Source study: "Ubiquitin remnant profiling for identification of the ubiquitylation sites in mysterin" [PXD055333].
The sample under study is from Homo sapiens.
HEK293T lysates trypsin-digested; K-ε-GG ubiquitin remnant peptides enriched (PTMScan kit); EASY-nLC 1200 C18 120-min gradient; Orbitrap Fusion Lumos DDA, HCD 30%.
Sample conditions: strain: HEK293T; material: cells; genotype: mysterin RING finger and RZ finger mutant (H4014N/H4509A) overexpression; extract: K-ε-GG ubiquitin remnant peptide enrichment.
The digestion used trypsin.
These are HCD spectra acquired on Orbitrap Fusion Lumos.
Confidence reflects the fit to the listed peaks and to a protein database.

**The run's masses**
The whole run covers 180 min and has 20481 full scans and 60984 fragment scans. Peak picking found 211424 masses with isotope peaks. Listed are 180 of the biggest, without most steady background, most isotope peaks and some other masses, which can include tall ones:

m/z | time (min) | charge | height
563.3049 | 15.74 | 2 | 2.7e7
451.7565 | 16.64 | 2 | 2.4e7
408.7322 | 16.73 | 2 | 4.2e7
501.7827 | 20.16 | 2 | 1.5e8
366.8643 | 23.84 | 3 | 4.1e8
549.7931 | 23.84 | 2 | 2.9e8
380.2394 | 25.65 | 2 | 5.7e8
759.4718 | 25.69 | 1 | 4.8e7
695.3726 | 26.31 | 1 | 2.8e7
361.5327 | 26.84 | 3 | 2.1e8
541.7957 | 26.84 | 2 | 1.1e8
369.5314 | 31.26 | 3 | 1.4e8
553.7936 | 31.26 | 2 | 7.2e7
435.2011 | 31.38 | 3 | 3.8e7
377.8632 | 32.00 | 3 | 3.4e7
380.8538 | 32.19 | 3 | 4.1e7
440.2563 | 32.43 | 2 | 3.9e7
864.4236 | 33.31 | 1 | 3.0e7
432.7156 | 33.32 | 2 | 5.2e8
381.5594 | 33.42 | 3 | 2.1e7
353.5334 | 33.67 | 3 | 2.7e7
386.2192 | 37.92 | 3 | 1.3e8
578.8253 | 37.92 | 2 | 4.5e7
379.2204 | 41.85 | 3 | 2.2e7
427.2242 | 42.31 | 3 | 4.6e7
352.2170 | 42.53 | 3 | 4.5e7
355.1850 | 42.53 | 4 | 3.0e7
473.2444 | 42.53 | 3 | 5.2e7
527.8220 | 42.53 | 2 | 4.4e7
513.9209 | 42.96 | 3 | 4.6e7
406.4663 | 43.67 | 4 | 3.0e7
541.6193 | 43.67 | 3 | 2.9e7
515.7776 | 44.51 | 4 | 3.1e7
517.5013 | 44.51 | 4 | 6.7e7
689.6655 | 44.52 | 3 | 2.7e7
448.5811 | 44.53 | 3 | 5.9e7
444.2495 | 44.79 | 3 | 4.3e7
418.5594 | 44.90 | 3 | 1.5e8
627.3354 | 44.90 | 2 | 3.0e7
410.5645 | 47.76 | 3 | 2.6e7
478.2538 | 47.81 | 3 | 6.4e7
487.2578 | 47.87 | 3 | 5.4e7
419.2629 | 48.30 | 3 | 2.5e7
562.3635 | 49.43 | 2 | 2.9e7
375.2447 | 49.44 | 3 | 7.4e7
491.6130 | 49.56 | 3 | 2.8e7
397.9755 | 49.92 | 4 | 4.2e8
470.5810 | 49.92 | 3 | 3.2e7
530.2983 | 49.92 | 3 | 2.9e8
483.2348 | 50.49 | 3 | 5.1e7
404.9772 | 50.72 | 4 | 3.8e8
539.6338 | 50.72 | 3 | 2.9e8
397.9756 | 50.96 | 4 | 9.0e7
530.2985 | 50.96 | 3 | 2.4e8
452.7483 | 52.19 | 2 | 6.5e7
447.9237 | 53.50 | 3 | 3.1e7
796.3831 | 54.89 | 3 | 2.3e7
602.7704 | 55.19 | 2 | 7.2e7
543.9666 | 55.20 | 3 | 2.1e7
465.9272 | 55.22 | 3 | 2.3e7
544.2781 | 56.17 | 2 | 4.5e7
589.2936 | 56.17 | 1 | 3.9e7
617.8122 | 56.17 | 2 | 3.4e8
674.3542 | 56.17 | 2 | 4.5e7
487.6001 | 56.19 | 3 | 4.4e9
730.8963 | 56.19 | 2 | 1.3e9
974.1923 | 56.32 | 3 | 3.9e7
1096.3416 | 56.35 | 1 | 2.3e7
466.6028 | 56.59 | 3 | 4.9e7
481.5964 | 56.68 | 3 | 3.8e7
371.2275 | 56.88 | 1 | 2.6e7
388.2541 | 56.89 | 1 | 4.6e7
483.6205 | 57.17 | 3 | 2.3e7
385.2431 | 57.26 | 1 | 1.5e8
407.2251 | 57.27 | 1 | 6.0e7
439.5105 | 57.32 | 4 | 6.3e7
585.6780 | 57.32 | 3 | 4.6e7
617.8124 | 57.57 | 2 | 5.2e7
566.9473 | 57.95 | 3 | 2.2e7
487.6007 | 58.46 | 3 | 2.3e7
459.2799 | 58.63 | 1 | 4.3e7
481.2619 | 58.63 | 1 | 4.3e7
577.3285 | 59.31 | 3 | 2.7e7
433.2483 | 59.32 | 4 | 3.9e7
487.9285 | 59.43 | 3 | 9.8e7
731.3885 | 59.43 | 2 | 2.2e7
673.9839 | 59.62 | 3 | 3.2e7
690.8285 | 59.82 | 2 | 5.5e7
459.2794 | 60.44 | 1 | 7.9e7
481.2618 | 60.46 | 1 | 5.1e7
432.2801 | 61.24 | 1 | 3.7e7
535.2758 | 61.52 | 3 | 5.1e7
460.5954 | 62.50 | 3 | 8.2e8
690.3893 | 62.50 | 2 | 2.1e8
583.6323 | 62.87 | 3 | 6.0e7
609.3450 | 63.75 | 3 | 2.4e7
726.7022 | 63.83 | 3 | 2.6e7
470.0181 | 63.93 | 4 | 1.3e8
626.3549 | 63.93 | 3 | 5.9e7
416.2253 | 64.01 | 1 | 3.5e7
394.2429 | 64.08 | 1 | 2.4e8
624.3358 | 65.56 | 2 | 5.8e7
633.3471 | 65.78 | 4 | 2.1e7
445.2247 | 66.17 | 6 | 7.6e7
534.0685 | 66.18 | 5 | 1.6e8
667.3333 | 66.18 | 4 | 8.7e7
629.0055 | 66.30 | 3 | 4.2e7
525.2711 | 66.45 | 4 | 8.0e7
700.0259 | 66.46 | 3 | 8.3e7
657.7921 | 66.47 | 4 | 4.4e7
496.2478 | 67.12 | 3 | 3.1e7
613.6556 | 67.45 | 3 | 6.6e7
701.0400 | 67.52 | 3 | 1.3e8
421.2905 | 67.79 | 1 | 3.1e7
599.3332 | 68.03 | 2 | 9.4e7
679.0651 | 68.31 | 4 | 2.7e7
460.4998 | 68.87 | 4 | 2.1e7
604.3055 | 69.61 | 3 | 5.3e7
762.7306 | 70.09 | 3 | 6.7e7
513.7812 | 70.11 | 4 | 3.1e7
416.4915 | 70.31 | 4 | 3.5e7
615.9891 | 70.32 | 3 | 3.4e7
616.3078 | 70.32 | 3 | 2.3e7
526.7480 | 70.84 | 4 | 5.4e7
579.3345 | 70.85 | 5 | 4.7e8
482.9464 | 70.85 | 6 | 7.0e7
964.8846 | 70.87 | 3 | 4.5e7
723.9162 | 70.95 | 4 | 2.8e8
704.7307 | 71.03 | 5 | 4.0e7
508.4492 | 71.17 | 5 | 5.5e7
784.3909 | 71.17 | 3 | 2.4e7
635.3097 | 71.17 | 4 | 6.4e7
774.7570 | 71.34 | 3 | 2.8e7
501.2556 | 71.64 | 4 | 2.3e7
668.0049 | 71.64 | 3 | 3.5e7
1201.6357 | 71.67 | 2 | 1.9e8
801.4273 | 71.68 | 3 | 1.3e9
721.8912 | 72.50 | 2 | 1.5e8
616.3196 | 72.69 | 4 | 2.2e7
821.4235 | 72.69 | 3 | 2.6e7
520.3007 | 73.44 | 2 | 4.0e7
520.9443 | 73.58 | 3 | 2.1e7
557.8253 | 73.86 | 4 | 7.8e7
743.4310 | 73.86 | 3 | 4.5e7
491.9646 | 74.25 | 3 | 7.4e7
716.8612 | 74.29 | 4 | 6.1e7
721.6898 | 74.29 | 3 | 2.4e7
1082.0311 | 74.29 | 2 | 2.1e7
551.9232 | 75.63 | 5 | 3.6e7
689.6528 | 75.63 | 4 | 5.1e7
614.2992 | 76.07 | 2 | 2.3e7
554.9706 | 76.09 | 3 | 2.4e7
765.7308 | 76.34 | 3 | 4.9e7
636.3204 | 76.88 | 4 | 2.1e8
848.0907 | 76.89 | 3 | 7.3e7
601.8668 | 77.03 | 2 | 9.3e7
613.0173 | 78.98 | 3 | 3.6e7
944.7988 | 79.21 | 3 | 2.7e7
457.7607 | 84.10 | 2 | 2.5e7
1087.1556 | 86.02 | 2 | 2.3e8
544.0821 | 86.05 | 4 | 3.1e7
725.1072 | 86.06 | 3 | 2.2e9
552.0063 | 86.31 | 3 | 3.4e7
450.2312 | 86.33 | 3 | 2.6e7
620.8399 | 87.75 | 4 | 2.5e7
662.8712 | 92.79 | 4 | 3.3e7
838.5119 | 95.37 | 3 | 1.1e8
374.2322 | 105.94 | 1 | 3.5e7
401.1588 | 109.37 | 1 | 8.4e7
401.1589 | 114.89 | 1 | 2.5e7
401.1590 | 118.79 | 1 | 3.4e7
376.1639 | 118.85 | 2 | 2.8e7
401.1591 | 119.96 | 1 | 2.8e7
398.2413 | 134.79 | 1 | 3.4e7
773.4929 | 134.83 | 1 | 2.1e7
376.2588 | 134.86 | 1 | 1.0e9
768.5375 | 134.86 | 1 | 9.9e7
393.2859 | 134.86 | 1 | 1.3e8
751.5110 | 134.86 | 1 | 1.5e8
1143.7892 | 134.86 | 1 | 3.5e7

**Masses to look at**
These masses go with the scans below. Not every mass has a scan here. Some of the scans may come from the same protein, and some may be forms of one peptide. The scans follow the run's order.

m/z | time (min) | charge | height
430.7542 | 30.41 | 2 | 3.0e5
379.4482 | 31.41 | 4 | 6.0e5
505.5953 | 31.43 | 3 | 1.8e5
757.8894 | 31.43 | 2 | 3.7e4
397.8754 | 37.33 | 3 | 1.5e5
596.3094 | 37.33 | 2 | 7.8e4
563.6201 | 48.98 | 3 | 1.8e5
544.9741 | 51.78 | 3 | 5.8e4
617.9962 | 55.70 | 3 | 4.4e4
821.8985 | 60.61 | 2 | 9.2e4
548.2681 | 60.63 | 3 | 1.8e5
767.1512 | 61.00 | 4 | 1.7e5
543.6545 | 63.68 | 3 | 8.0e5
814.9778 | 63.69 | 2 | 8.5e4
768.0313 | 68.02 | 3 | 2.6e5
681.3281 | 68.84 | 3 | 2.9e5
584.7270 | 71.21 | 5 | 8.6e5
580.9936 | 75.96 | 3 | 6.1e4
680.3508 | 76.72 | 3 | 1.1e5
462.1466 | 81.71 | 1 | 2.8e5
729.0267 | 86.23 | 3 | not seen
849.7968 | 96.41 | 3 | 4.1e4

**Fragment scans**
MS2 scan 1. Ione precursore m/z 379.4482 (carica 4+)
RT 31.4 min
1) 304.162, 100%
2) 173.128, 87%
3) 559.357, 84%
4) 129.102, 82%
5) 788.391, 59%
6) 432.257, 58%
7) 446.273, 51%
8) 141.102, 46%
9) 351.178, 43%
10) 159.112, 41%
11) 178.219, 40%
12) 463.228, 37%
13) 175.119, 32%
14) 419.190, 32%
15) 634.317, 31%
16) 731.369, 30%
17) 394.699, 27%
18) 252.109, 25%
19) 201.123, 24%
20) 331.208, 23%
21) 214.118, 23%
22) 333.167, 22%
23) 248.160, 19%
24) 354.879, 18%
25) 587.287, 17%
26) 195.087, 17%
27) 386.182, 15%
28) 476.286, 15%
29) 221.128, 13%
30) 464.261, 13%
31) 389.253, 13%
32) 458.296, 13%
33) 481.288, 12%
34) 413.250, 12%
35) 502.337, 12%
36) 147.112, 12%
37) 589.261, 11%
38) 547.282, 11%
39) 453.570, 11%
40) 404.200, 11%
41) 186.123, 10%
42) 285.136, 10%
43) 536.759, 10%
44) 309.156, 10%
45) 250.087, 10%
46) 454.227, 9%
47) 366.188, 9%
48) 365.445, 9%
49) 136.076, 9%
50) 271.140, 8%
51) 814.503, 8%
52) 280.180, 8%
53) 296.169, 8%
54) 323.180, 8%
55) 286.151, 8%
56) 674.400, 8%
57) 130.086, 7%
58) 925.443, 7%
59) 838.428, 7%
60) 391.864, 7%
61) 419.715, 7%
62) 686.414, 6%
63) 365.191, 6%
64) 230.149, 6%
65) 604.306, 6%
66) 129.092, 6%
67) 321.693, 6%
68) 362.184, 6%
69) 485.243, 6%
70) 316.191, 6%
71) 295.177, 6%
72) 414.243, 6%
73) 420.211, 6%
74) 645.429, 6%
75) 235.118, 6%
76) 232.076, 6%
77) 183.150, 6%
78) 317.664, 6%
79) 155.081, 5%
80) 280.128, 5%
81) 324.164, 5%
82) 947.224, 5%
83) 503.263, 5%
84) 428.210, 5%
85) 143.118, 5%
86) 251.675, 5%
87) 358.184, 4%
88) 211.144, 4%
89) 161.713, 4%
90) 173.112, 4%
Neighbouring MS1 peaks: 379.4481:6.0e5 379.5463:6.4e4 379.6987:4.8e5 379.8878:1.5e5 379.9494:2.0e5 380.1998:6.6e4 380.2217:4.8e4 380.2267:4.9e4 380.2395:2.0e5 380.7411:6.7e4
Top candidate: VK[GG]TFHGPSKDER, 0.99
Protein: DNA excision repair protein ERCC-6-like (ERCC6L, Q2NKX8)
Ion assignments: y1 = 175.12; y2 = 304.16; y3 = 419.19; y4 = 547.28; y5 = 634.32; y5 2+ = 317.66; y6 = 731.37; y6 2+ = 366.19; y7 = 788.39; y7 2+ = 394.70; y8 = 925.44; y8 2+ = 463.23; y8 3+ = 309.16; y9 2+ = 536.76; y9 3+ = 358.18; y10 2+ = 587.29; y10 3+ = 391.86; y2-H2O = 286.15; y7-NH3 2+ = 386.18; y8-H2O 2+ = 454.23

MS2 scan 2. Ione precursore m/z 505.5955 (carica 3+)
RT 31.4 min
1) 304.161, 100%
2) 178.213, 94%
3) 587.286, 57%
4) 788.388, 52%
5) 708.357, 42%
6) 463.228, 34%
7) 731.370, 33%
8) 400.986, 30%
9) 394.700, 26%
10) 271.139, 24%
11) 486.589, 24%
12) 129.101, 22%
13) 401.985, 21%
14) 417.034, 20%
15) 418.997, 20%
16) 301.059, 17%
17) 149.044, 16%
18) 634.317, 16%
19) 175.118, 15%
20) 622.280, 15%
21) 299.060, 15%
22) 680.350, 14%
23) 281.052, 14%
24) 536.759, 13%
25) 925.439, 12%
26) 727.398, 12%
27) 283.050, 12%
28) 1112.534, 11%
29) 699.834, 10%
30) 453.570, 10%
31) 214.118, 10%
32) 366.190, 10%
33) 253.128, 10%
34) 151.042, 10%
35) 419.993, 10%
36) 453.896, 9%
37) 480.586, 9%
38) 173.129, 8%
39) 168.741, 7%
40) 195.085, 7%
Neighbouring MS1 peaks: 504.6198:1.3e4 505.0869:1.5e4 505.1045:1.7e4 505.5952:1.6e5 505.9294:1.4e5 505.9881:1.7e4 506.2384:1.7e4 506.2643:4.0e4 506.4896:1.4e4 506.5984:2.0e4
The same neutral mass as scan 1, in a different charge state and at about the same time. Shared peaks include that scan's y6, y6 2+, y7, y7 2+, y8, y8 2+, y9 2+ and y10 2+.
Top candidate: VK[GG]TFHGPSKDER, 0.99
Protein: DNA excision repair protein ERCC-6-like (ERCC6L, Q2NKX8)
Ion assignments: y1 = 175.12; y2 = 304.16; y5 = 634.32; y6 = 731.37; y6 2+ = 366.19; y7 = 788.39; y7 2+ = 394.70; y8 = 925.44; y8 2+ = 463.23; y9 2+ = 536.76; y10 2+ = 587.29; y11 2+ = 708.36; b5 = 727.40; y11-NH3 2+ = 699.83

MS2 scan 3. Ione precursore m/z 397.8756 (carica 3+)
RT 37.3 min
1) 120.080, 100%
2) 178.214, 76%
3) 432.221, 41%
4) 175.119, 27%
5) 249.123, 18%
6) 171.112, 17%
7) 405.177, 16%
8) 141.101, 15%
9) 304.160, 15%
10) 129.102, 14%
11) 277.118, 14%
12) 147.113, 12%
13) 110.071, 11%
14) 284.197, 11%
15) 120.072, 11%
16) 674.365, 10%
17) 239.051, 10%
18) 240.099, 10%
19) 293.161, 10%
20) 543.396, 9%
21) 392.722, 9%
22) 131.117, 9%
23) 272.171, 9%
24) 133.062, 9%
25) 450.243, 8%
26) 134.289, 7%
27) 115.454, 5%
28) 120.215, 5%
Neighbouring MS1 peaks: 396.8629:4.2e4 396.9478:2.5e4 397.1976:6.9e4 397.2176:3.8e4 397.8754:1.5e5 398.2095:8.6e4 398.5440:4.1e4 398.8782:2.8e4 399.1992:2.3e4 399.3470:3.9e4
Top candidate: FEQLK[GG]QER, 0.99
Protein: Polyadenylate-binding protein 4 (PABPC4, Q13310)
Ion assignments: y1 = 175.12; y2 = 304.16; y3 = 432.22; y4 = 674.37; b2 = 277.12; b3 = 405.18; a2 = 249.12; immonium F = 120.08

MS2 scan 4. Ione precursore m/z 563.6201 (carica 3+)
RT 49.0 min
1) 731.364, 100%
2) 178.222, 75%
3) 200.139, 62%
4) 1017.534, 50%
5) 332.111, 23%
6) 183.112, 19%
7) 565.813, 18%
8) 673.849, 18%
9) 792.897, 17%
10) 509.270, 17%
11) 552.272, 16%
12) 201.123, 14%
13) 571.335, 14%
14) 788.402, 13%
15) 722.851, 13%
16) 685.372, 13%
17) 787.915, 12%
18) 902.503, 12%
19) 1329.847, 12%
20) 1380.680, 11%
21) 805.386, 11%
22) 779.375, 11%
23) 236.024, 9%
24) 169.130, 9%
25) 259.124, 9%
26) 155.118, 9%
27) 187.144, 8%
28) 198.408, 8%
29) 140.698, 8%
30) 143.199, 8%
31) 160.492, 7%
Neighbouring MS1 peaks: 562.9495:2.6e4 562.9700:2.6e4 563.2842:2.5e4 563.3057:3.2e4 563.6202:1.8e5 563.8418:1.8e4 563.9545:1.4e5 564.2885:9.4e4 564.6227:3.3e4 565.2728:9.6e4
Top candidate: NLDDTIDDEK[GG]LRK, 0.70 or NLDDTIDDEKLRK[GG], 0.30
The site of the modification is ambiguous.
Protein: Polyadenylate-binding protein 4 (PABPC4, Q13310)
Ion assignments (first sequence): y6 = 902.50; y7 = 1017.53; y7 2+ = 509.27; y8 2+ = 565.81; y10 2+ = 673.85; y11 2+ = 731.36; y12 2+ = 787.92; y11-NH3 2+ = 722.85; a2 = 200.14; internal DDT = 332.11

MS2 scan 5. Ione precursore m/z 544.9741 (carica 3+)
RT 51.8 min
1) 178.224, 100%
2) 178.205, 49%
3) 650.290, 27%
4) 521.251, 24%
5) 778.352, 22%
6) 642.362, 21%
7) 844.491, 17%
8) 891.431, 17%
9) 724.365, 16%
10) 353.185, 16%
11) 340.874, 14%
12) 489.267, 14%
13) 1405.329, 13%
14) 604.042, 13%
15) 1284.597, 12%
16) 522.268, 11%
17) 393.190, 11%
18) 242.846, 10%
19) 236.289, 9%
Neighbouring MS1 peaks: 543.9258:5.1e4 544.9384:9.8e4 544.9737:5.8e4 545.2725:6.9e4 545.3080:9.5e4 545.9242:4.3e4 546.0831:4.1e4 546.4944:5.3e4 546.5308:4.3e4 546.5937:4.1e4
Top candidate: KSGVGNVFIK[GG]NLDK, 0.60
Protein: Polyadenylate-binding protein 4 (PABPC4, Q13310), if the peptide is right
Ion assignments: y4 = 489.27; y6 = 844.49; b7 = 642.36

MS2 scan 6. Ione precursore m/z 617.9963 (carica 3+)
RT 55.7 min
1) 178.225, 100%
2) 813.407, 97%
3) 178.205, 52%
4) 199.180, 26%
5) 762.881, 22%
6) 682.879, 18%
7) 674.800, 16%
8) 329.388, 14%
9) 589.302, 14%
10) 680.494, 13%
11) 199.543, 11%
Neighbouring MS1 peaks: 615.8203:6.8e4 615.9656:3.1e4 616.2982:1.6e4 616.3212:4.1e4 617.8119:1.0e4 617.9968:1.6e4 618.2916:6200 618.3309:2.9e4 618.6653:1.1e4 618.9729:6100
Top candidate: LITC[Carbamidomethyl]GTVEEK[GG]IYRR, 0.60
Protein: DNA excision repair protein ERCC-6-like (ERCC6L, Q2NKX8), if the peptide is right
Ion assignments: y10 2+ = 682.88; y11 2+ = 762.88; y12 2+ = 813.41; a2 = 199.18

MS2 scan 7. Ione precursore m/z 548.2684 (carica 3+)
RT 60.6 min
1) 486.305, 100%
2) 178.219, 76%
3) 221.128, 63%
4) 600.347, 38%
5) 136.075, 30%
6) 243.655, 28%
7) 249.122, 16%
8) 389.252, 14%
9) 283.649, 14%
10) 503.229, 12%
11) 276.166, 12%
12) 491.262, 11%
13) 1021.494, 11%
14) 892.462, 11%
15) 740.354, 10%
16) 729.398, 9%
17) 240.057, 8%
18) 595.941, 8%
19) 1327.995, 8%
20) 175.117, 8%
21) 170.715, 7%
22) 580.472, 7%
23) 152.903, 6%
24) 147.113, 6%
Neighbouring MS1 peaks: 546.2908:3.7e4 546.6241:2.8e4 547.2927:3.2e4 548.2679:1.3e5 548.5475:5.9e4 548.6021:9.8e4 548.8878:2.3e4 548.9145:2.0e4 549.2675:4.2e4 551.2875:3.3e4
Top candidate: TFK[GG]MEYENPITR, 0.99
Protein: DNA excision repair protein ERCC-6-like (ERCC6L, Q2NKX8)
Ion assignments: y1 = 175.12; y2 = 276.17; y3 = 389.25; y4 = 486.31; y4 2+ = 243.66; y5 = 600.35; y6 = 729.40; y7 = 892.46; y8 = 1021.49; b2 = 249.12; b3 = 491.26; a2 = 221.13; internal K[GG]ME = 503.23; immonium Y = 136.08

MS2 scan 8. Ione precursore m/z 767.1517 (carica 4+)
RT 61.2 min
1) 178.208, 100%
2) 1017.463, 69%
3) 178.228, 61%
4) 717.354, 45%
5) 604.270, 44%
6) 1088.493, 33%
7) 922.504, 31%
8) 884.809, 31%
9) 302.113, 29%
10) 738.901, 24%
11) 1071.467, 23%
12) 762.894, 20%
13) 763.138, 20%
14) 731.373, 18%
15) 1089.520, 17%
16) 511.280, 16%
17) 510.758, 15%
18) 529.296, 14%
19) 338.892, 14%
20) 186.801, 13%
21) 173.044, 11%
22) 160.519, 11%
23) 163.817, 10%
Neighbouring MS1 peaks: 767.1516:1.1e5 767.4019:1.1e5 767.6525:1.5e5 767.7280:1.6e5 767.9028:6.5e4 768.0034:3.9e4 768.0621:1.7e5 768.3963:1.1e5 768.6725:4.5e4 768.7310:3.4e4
Top candidate: no peptide assigned

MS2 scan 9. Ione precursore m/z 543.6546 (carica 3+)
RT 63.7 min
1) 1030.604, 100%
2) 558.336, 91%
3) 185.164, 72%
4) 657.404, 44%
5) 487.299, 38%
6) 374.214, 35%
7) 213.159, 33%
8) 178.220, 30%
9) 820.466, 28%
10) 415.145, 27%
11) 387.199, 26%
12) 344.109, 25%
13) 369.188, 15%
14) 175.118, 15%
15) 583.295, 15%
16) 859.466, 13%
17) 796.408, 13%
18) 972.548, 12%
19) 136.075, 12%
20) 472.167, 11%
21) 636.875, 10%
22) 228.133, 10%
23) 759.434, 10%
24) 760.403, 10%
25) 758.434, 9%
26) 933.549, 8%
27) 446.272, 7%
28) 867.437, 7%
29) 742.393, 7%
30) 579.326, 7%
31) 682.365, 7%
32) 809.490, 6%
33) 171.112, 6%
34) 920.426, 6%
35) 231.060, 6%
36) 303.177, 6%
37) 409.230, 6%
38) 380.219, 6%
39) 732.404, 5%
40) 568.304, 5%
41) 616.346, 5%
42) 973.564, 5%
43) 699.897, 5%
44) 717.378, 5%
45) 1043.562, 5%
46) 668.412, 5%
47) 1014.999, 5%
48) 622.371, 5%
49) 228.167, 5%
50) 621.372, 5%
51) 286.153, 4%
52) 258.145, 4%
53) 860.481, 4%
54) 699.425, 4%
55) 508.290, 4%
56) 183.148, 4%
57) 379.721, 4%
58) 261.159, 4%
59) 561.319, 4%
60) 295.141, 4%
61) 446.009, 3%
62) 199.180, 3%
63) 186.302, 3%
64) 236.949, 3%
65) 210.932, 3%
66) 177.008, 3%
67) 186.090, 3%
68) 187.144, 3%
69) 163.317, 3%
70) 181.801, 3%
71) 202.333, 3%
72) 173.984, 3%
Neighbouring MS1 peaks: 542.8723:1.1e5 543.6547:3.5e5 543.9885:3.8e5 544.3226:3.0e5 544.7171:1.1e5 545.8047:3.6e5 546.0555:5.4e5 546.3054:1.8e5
Top candidate: IVGSK[GG]PLYVALAQR, 0.99
Protein: Polyadenylate-binding protein 4 (PABPC4, Q13310)
Ion assignments: y1 = 175.12; y2 = 303.18; y3 = 374.21; y4 = 487.30; y5 = 558.34; y6 = 657.40; y7 = 820.47; y8 = 933.55; y9 = 1030.60; y10 2+ = 636.88; y13 2+ = 758.43; b2 = 213.16; b7 = 809.49; b8 = 972.55; y2-NH3 = 286.15; y12-H2O 2+ = 699.90; a2 = 185.16; internal VA = 171.11; internal GSK[GG]-H2O = 369.19; internal GSK[GG] = 387.20; internal K[GG]PLY = 616.35; immonium Y = 136.08

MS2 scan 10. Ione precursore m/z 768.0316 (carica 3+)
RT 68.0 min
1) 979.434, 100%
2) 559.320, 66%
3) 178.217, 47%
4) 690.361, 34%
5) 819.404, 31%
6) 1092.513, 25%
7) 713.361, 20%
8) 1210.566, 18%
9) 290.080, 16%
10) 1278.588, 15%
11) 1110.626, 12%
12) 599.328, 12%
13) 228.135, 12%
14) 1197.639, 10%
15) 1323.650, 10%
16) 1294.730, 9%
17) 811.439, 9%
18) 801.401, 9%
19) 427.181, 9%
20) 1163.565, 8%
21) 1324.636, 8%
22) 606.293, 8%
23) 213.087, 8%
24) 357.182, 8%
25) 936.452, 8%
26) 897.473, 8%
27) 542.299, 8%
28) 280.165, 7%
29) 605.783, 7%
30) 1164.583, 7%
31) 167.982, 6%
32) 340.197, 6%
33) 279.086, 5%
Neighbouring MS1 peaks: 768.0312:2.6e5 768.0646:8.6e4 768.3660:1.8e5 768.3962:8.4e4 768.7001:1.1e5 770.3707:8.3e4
Top candidate: LNEK[GG]NPDVDAIC[Carbamidomethyl]EMPSLSR, 0.99
Protein: DNA excision repair protein ERCC-6-like (ERCC6L, Q2NKX8)
Ion assignments: y5 = 559.32; y5 2+ = 280.17; y6 = 690.36; y7 = 819.40; y8 = 979.43; y9 = 1092.51; y10 = 1163.57; y11 = 1278.59; b2 = 228.14; b3 = 357.18; b5 = 713.36; b10 = 1210.57; b10 2+ = 605.78; b11 = 1323.65; y5-NH3 = 542.30; y7-H2O = 801.40; internal PD = 213.09; internal C[Carbamidomethyl]E = 290.08; internal PDVD = 427.18

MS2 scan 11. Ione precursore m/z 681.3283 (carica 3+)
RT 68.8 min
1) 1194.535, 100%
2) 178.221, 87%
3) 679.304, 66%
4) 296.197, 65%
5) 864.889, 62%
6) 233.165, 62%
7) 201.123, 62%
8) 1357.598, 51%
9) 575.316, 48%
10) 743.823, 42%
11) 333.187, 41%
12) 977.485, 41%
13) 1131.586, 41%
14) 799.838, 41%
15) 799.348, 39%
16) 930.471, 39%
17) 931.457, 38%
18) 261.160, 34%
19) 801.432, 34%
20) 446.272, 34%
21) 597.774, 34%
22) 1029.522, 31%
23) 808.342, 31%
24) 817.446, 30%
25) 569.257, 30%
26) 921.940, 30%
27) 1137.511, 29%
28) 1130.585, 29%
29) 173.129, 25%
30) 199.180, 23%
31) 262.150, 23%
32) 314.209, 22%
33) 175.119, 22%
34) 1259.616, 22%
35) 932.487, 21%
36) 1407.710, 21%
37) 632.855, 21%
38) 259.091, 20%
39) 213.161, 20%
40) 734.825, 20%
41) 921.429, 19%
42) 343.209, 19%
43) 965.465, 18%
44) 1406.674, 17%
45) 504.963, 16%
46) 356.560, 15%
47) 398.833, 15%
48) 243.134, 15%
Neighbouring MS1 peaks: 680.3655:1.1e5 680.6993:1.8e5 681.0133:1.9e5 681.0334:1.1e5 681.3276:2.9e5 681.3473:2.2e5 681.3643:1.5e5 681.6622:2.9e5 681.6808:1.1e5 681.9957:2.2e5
Top candidate: LSLLEEYGC[Carbamidomethyl]C[Carbamidomethyl]K[GG]ELASR, 0.99
Protein: Serine/threonine-protein kinase PLK1 (PLK1, P53350)
Ion assignments: y1 = 175.12; y2 = 262.15; y3 = 333.19; y4 = 446.27; y5 = 575.32; y6 = 817.45; y7 = 977.49; y8 = 1137.51; y8 2+ = 569.26; y9 = 1194.54; y9 2+ = 597.77; y10 = 1357.60; y10 2+ = 679.30; y11 2+ = 743.82; y12 2+ = 808.34; y13 2+ = 864.89; y14 2+ = 921.43; b2 = 201.12; b3 = 314.21; y11-H2O 2+ = 734.83; y12-H2O 2+ = 799.35; y12-NH3 2+ = 799.84; b3-H2O = 296.20; a2 = 173.13; internal LE = 243.13; internal EE = 259.09

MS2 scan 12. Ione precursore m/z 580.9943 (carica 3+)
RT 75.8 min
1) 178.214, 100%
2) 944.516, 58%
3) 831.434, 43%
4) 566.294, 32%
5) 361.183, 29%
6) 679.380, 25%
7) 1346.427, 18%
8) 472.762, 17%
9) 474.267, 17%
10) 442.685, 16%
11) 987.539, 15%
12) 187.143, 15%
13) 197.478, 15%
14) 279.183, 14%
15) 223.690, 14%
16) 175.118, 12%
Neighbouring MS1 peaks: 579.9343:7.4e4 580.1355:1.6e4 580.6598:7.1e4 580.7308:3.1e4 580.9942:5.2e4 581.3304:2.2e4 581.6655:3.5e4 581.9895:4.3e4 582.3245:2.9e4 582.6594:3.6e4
Top candidate: QLVAGDIVLDK[GG]LGER picked at isotope +1, 0.90
Protein: AFG2-interacting ribosome maturation factor (AIRIM, Q9NX04)
Ion assignments: y1 = 175.12; y3 = 361.18; y4 = 474.27; y6 = 831.43; y7 = 944.52; y7 2+ = 472.76; b6-H2O = 566.29; b7-H2O = 679.38

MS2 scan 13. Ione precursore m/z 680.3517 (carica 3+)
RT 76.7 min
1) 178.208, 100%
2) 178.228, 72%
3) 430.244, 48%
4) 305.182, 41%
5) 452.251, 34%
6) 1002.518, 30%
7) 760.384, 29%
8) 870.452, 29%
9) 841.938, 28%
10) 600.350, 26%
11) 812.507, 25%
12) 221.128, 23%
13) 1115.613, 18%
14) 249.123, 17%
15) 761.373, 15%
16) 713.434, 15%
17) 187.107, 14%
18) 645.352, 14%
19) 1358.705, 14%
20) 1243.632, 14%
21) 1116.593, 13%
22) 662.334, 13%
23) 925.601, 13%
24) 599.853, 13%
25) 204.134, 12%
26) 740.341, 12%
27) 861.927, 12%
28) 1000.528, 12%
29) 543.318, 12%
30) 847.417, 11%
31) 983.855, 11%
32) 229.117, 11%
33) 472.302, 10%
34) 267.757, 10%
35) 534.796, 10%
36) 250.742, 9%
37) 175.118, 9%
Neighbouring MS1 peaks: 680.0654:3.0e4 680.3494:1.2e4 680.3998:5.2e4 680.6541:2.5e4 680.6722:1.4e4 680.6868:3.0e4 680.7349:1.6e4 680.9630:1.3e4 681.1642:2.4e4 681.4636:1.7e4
Top candidate: ADIGPNLDQLK[GG]DDEILR, 0.99
Protein: DNA excision repair protein ERCC-6-like (ERCC6L, Q2NKX8)
Ion assignments: y1 = 175.12; y5 = 645.35; y6 = 760.38; y7 = 1002.52; y8 = 1115.61; y10 = 1358.71; y13 2+ = 841.94; y14 2+ = 870.45; y14-NH3 2+ = 861.93

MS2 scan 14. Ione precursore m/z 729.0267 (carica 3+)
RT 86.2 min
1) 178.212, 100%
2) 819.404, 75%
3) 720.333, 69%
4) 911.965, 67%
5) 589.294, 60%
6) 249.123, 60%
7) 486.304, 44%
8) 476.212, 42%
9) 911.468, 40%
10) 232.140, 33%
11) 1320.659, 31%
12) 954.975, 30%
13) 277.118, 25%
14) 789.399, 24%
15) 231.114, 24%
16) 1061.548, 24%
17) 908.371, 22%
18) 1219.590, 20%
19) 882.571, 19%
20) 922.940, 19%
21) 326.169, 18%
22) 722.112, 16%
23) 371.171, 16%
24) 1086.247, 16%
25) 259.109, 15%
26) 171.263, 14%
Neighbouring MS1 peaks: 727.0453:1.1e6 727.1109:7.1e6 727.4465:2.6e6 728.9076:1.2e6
Top candidate: EFSPFGSITSAK[GG]VMLEDGR, 0.99
Protein: Polyadenylate-binding protein 4 (PABPC4, Q13310)
Ion assignments: y2 = 232.14; y4 = 476.21; y5 = 589.29; y6 = 720.33; y7 = 819.40; y8 = 1061.55; y10 = 1219.59; y11 = 1320.66; y14 2+ = 789.40; y16 2+ = 911.47; y17 2+ = 954.98; b2 = 277.12; b2-H2O = 259.11; a2 = 249.12; internal VM = 231.11; y16 2+ M+1 = 911.97

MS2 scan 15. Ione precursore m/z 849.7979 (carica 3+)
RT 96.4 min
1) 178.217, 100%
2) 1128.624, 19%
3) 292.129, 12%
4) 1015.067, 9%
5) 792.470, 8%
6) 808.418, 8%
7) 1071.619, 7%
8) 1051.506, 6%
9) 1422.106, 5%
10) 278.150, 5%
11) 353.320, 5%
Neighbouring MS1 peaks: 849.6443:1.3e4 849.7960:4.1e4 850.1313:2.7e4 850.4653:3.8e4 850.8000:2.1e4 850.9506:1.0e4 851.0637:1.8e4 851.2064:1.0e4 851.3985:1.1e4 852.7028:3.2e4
Top candidate: YQNIW[Dioxidation]NINLQLRPSLITGIMK, 0.35
Protein: Glutathione S-transferase kappa 1 (GSTK1, Q9Y2Q3), if the peptide is right
Ion assignments: y2 = 278.15; y14 2+ = 792.47; y17 2+ = 1015.07; y18 2+ = 1071.62; y19 2+ = 1128.62; b2 = 292.13

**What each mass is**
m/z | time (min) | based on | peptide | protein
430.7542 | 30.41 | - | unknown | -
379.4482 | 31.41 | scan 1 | VK[GG]TFHGPSKDER | ERCC6L
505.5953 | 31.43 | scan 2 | VK[GG]TFHGPSKDER | ERCC6L
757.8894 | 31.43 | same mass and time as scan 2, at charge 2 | VK[GG]TFHGPSKDER | ERCC6L
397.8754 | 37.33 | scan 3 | FEQLK[GG]QER | PABPC4
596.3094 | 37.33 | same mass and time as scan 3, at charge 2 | FEQLK[GG]QER | PABPC4
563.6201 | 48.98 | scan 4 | NLDDTIDDEK[GG]LRK (site uncertain) | PABPC4
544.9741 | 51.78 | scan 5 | KSGVGNVFIK[GG]NLDK (uncertain) | PABPC4, if the peptide is right
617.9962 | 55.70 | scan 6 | LITC[Carbamidomethyl]GTVEEK[GG]IYRR (uncertain) | ERCC6L, if the peptide is right
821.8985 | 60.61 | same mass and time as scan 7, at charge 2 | TFK[GG]MEYENPITR | ERCC6L
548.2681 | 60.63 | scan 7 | TFK[GG]MEYENPITR | ERCC6L
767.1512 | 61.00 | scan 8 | unknown | -
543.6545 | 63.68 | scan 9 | IVGSK[GG]PLYVALAQR | PABPC4
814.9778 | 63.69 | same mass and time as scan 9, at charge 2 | IVGSK[GG]PLYVALAQR | PABPC4
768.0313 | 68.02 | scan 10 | LNEK[GG]NPDVDAIC[Carbamidomethyl]EMPSLSR | ERCC6L
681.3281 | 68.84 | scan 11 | LSLLEEYGC[Carbamidomethyl]C[Carbamidomethyl]K[GG]ELASR | PLK1
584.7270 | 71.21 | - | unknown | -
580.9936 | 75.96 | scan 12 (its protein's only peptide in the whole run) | QLVAGDIVLDK[GG]LGER picked at isotope +1 | AIRIM (rests on one peptide)
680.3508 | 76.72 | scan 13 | ADIGPNLDQLK[GG]DDEILR | ERCC6L
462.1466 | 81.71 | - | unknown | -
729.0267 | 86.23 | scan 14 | EFSPFGSITSAK[GG]VMLEDGR | PABPC4
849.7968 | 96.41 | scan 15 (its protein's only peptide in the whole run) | YQNIW[Dioxidation]NINLQLRPSLITGIMK (only a guess) | GSTK1, if the peptide is right (rests on one peptide)

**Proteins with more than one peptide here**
- Scans 1, 2, 7, 10 and 13: 4 peptides of DNA excision repair protein ERCC-6-like (ERCC6L, Q2NKX8). These scans cover residues 173-184, 285-296, 345-363 and 875-891 of its 1250 residues. Scan 6 may belong here too.
- Scans 3, 4, 9 and 14: 4 peptides of Polyadenylate-binding protein 4 (PABPC4, Q13310). These scans cover residues 280-287, 300-331 and 357-370 of its 644 residues. Scan 5 may belong here too.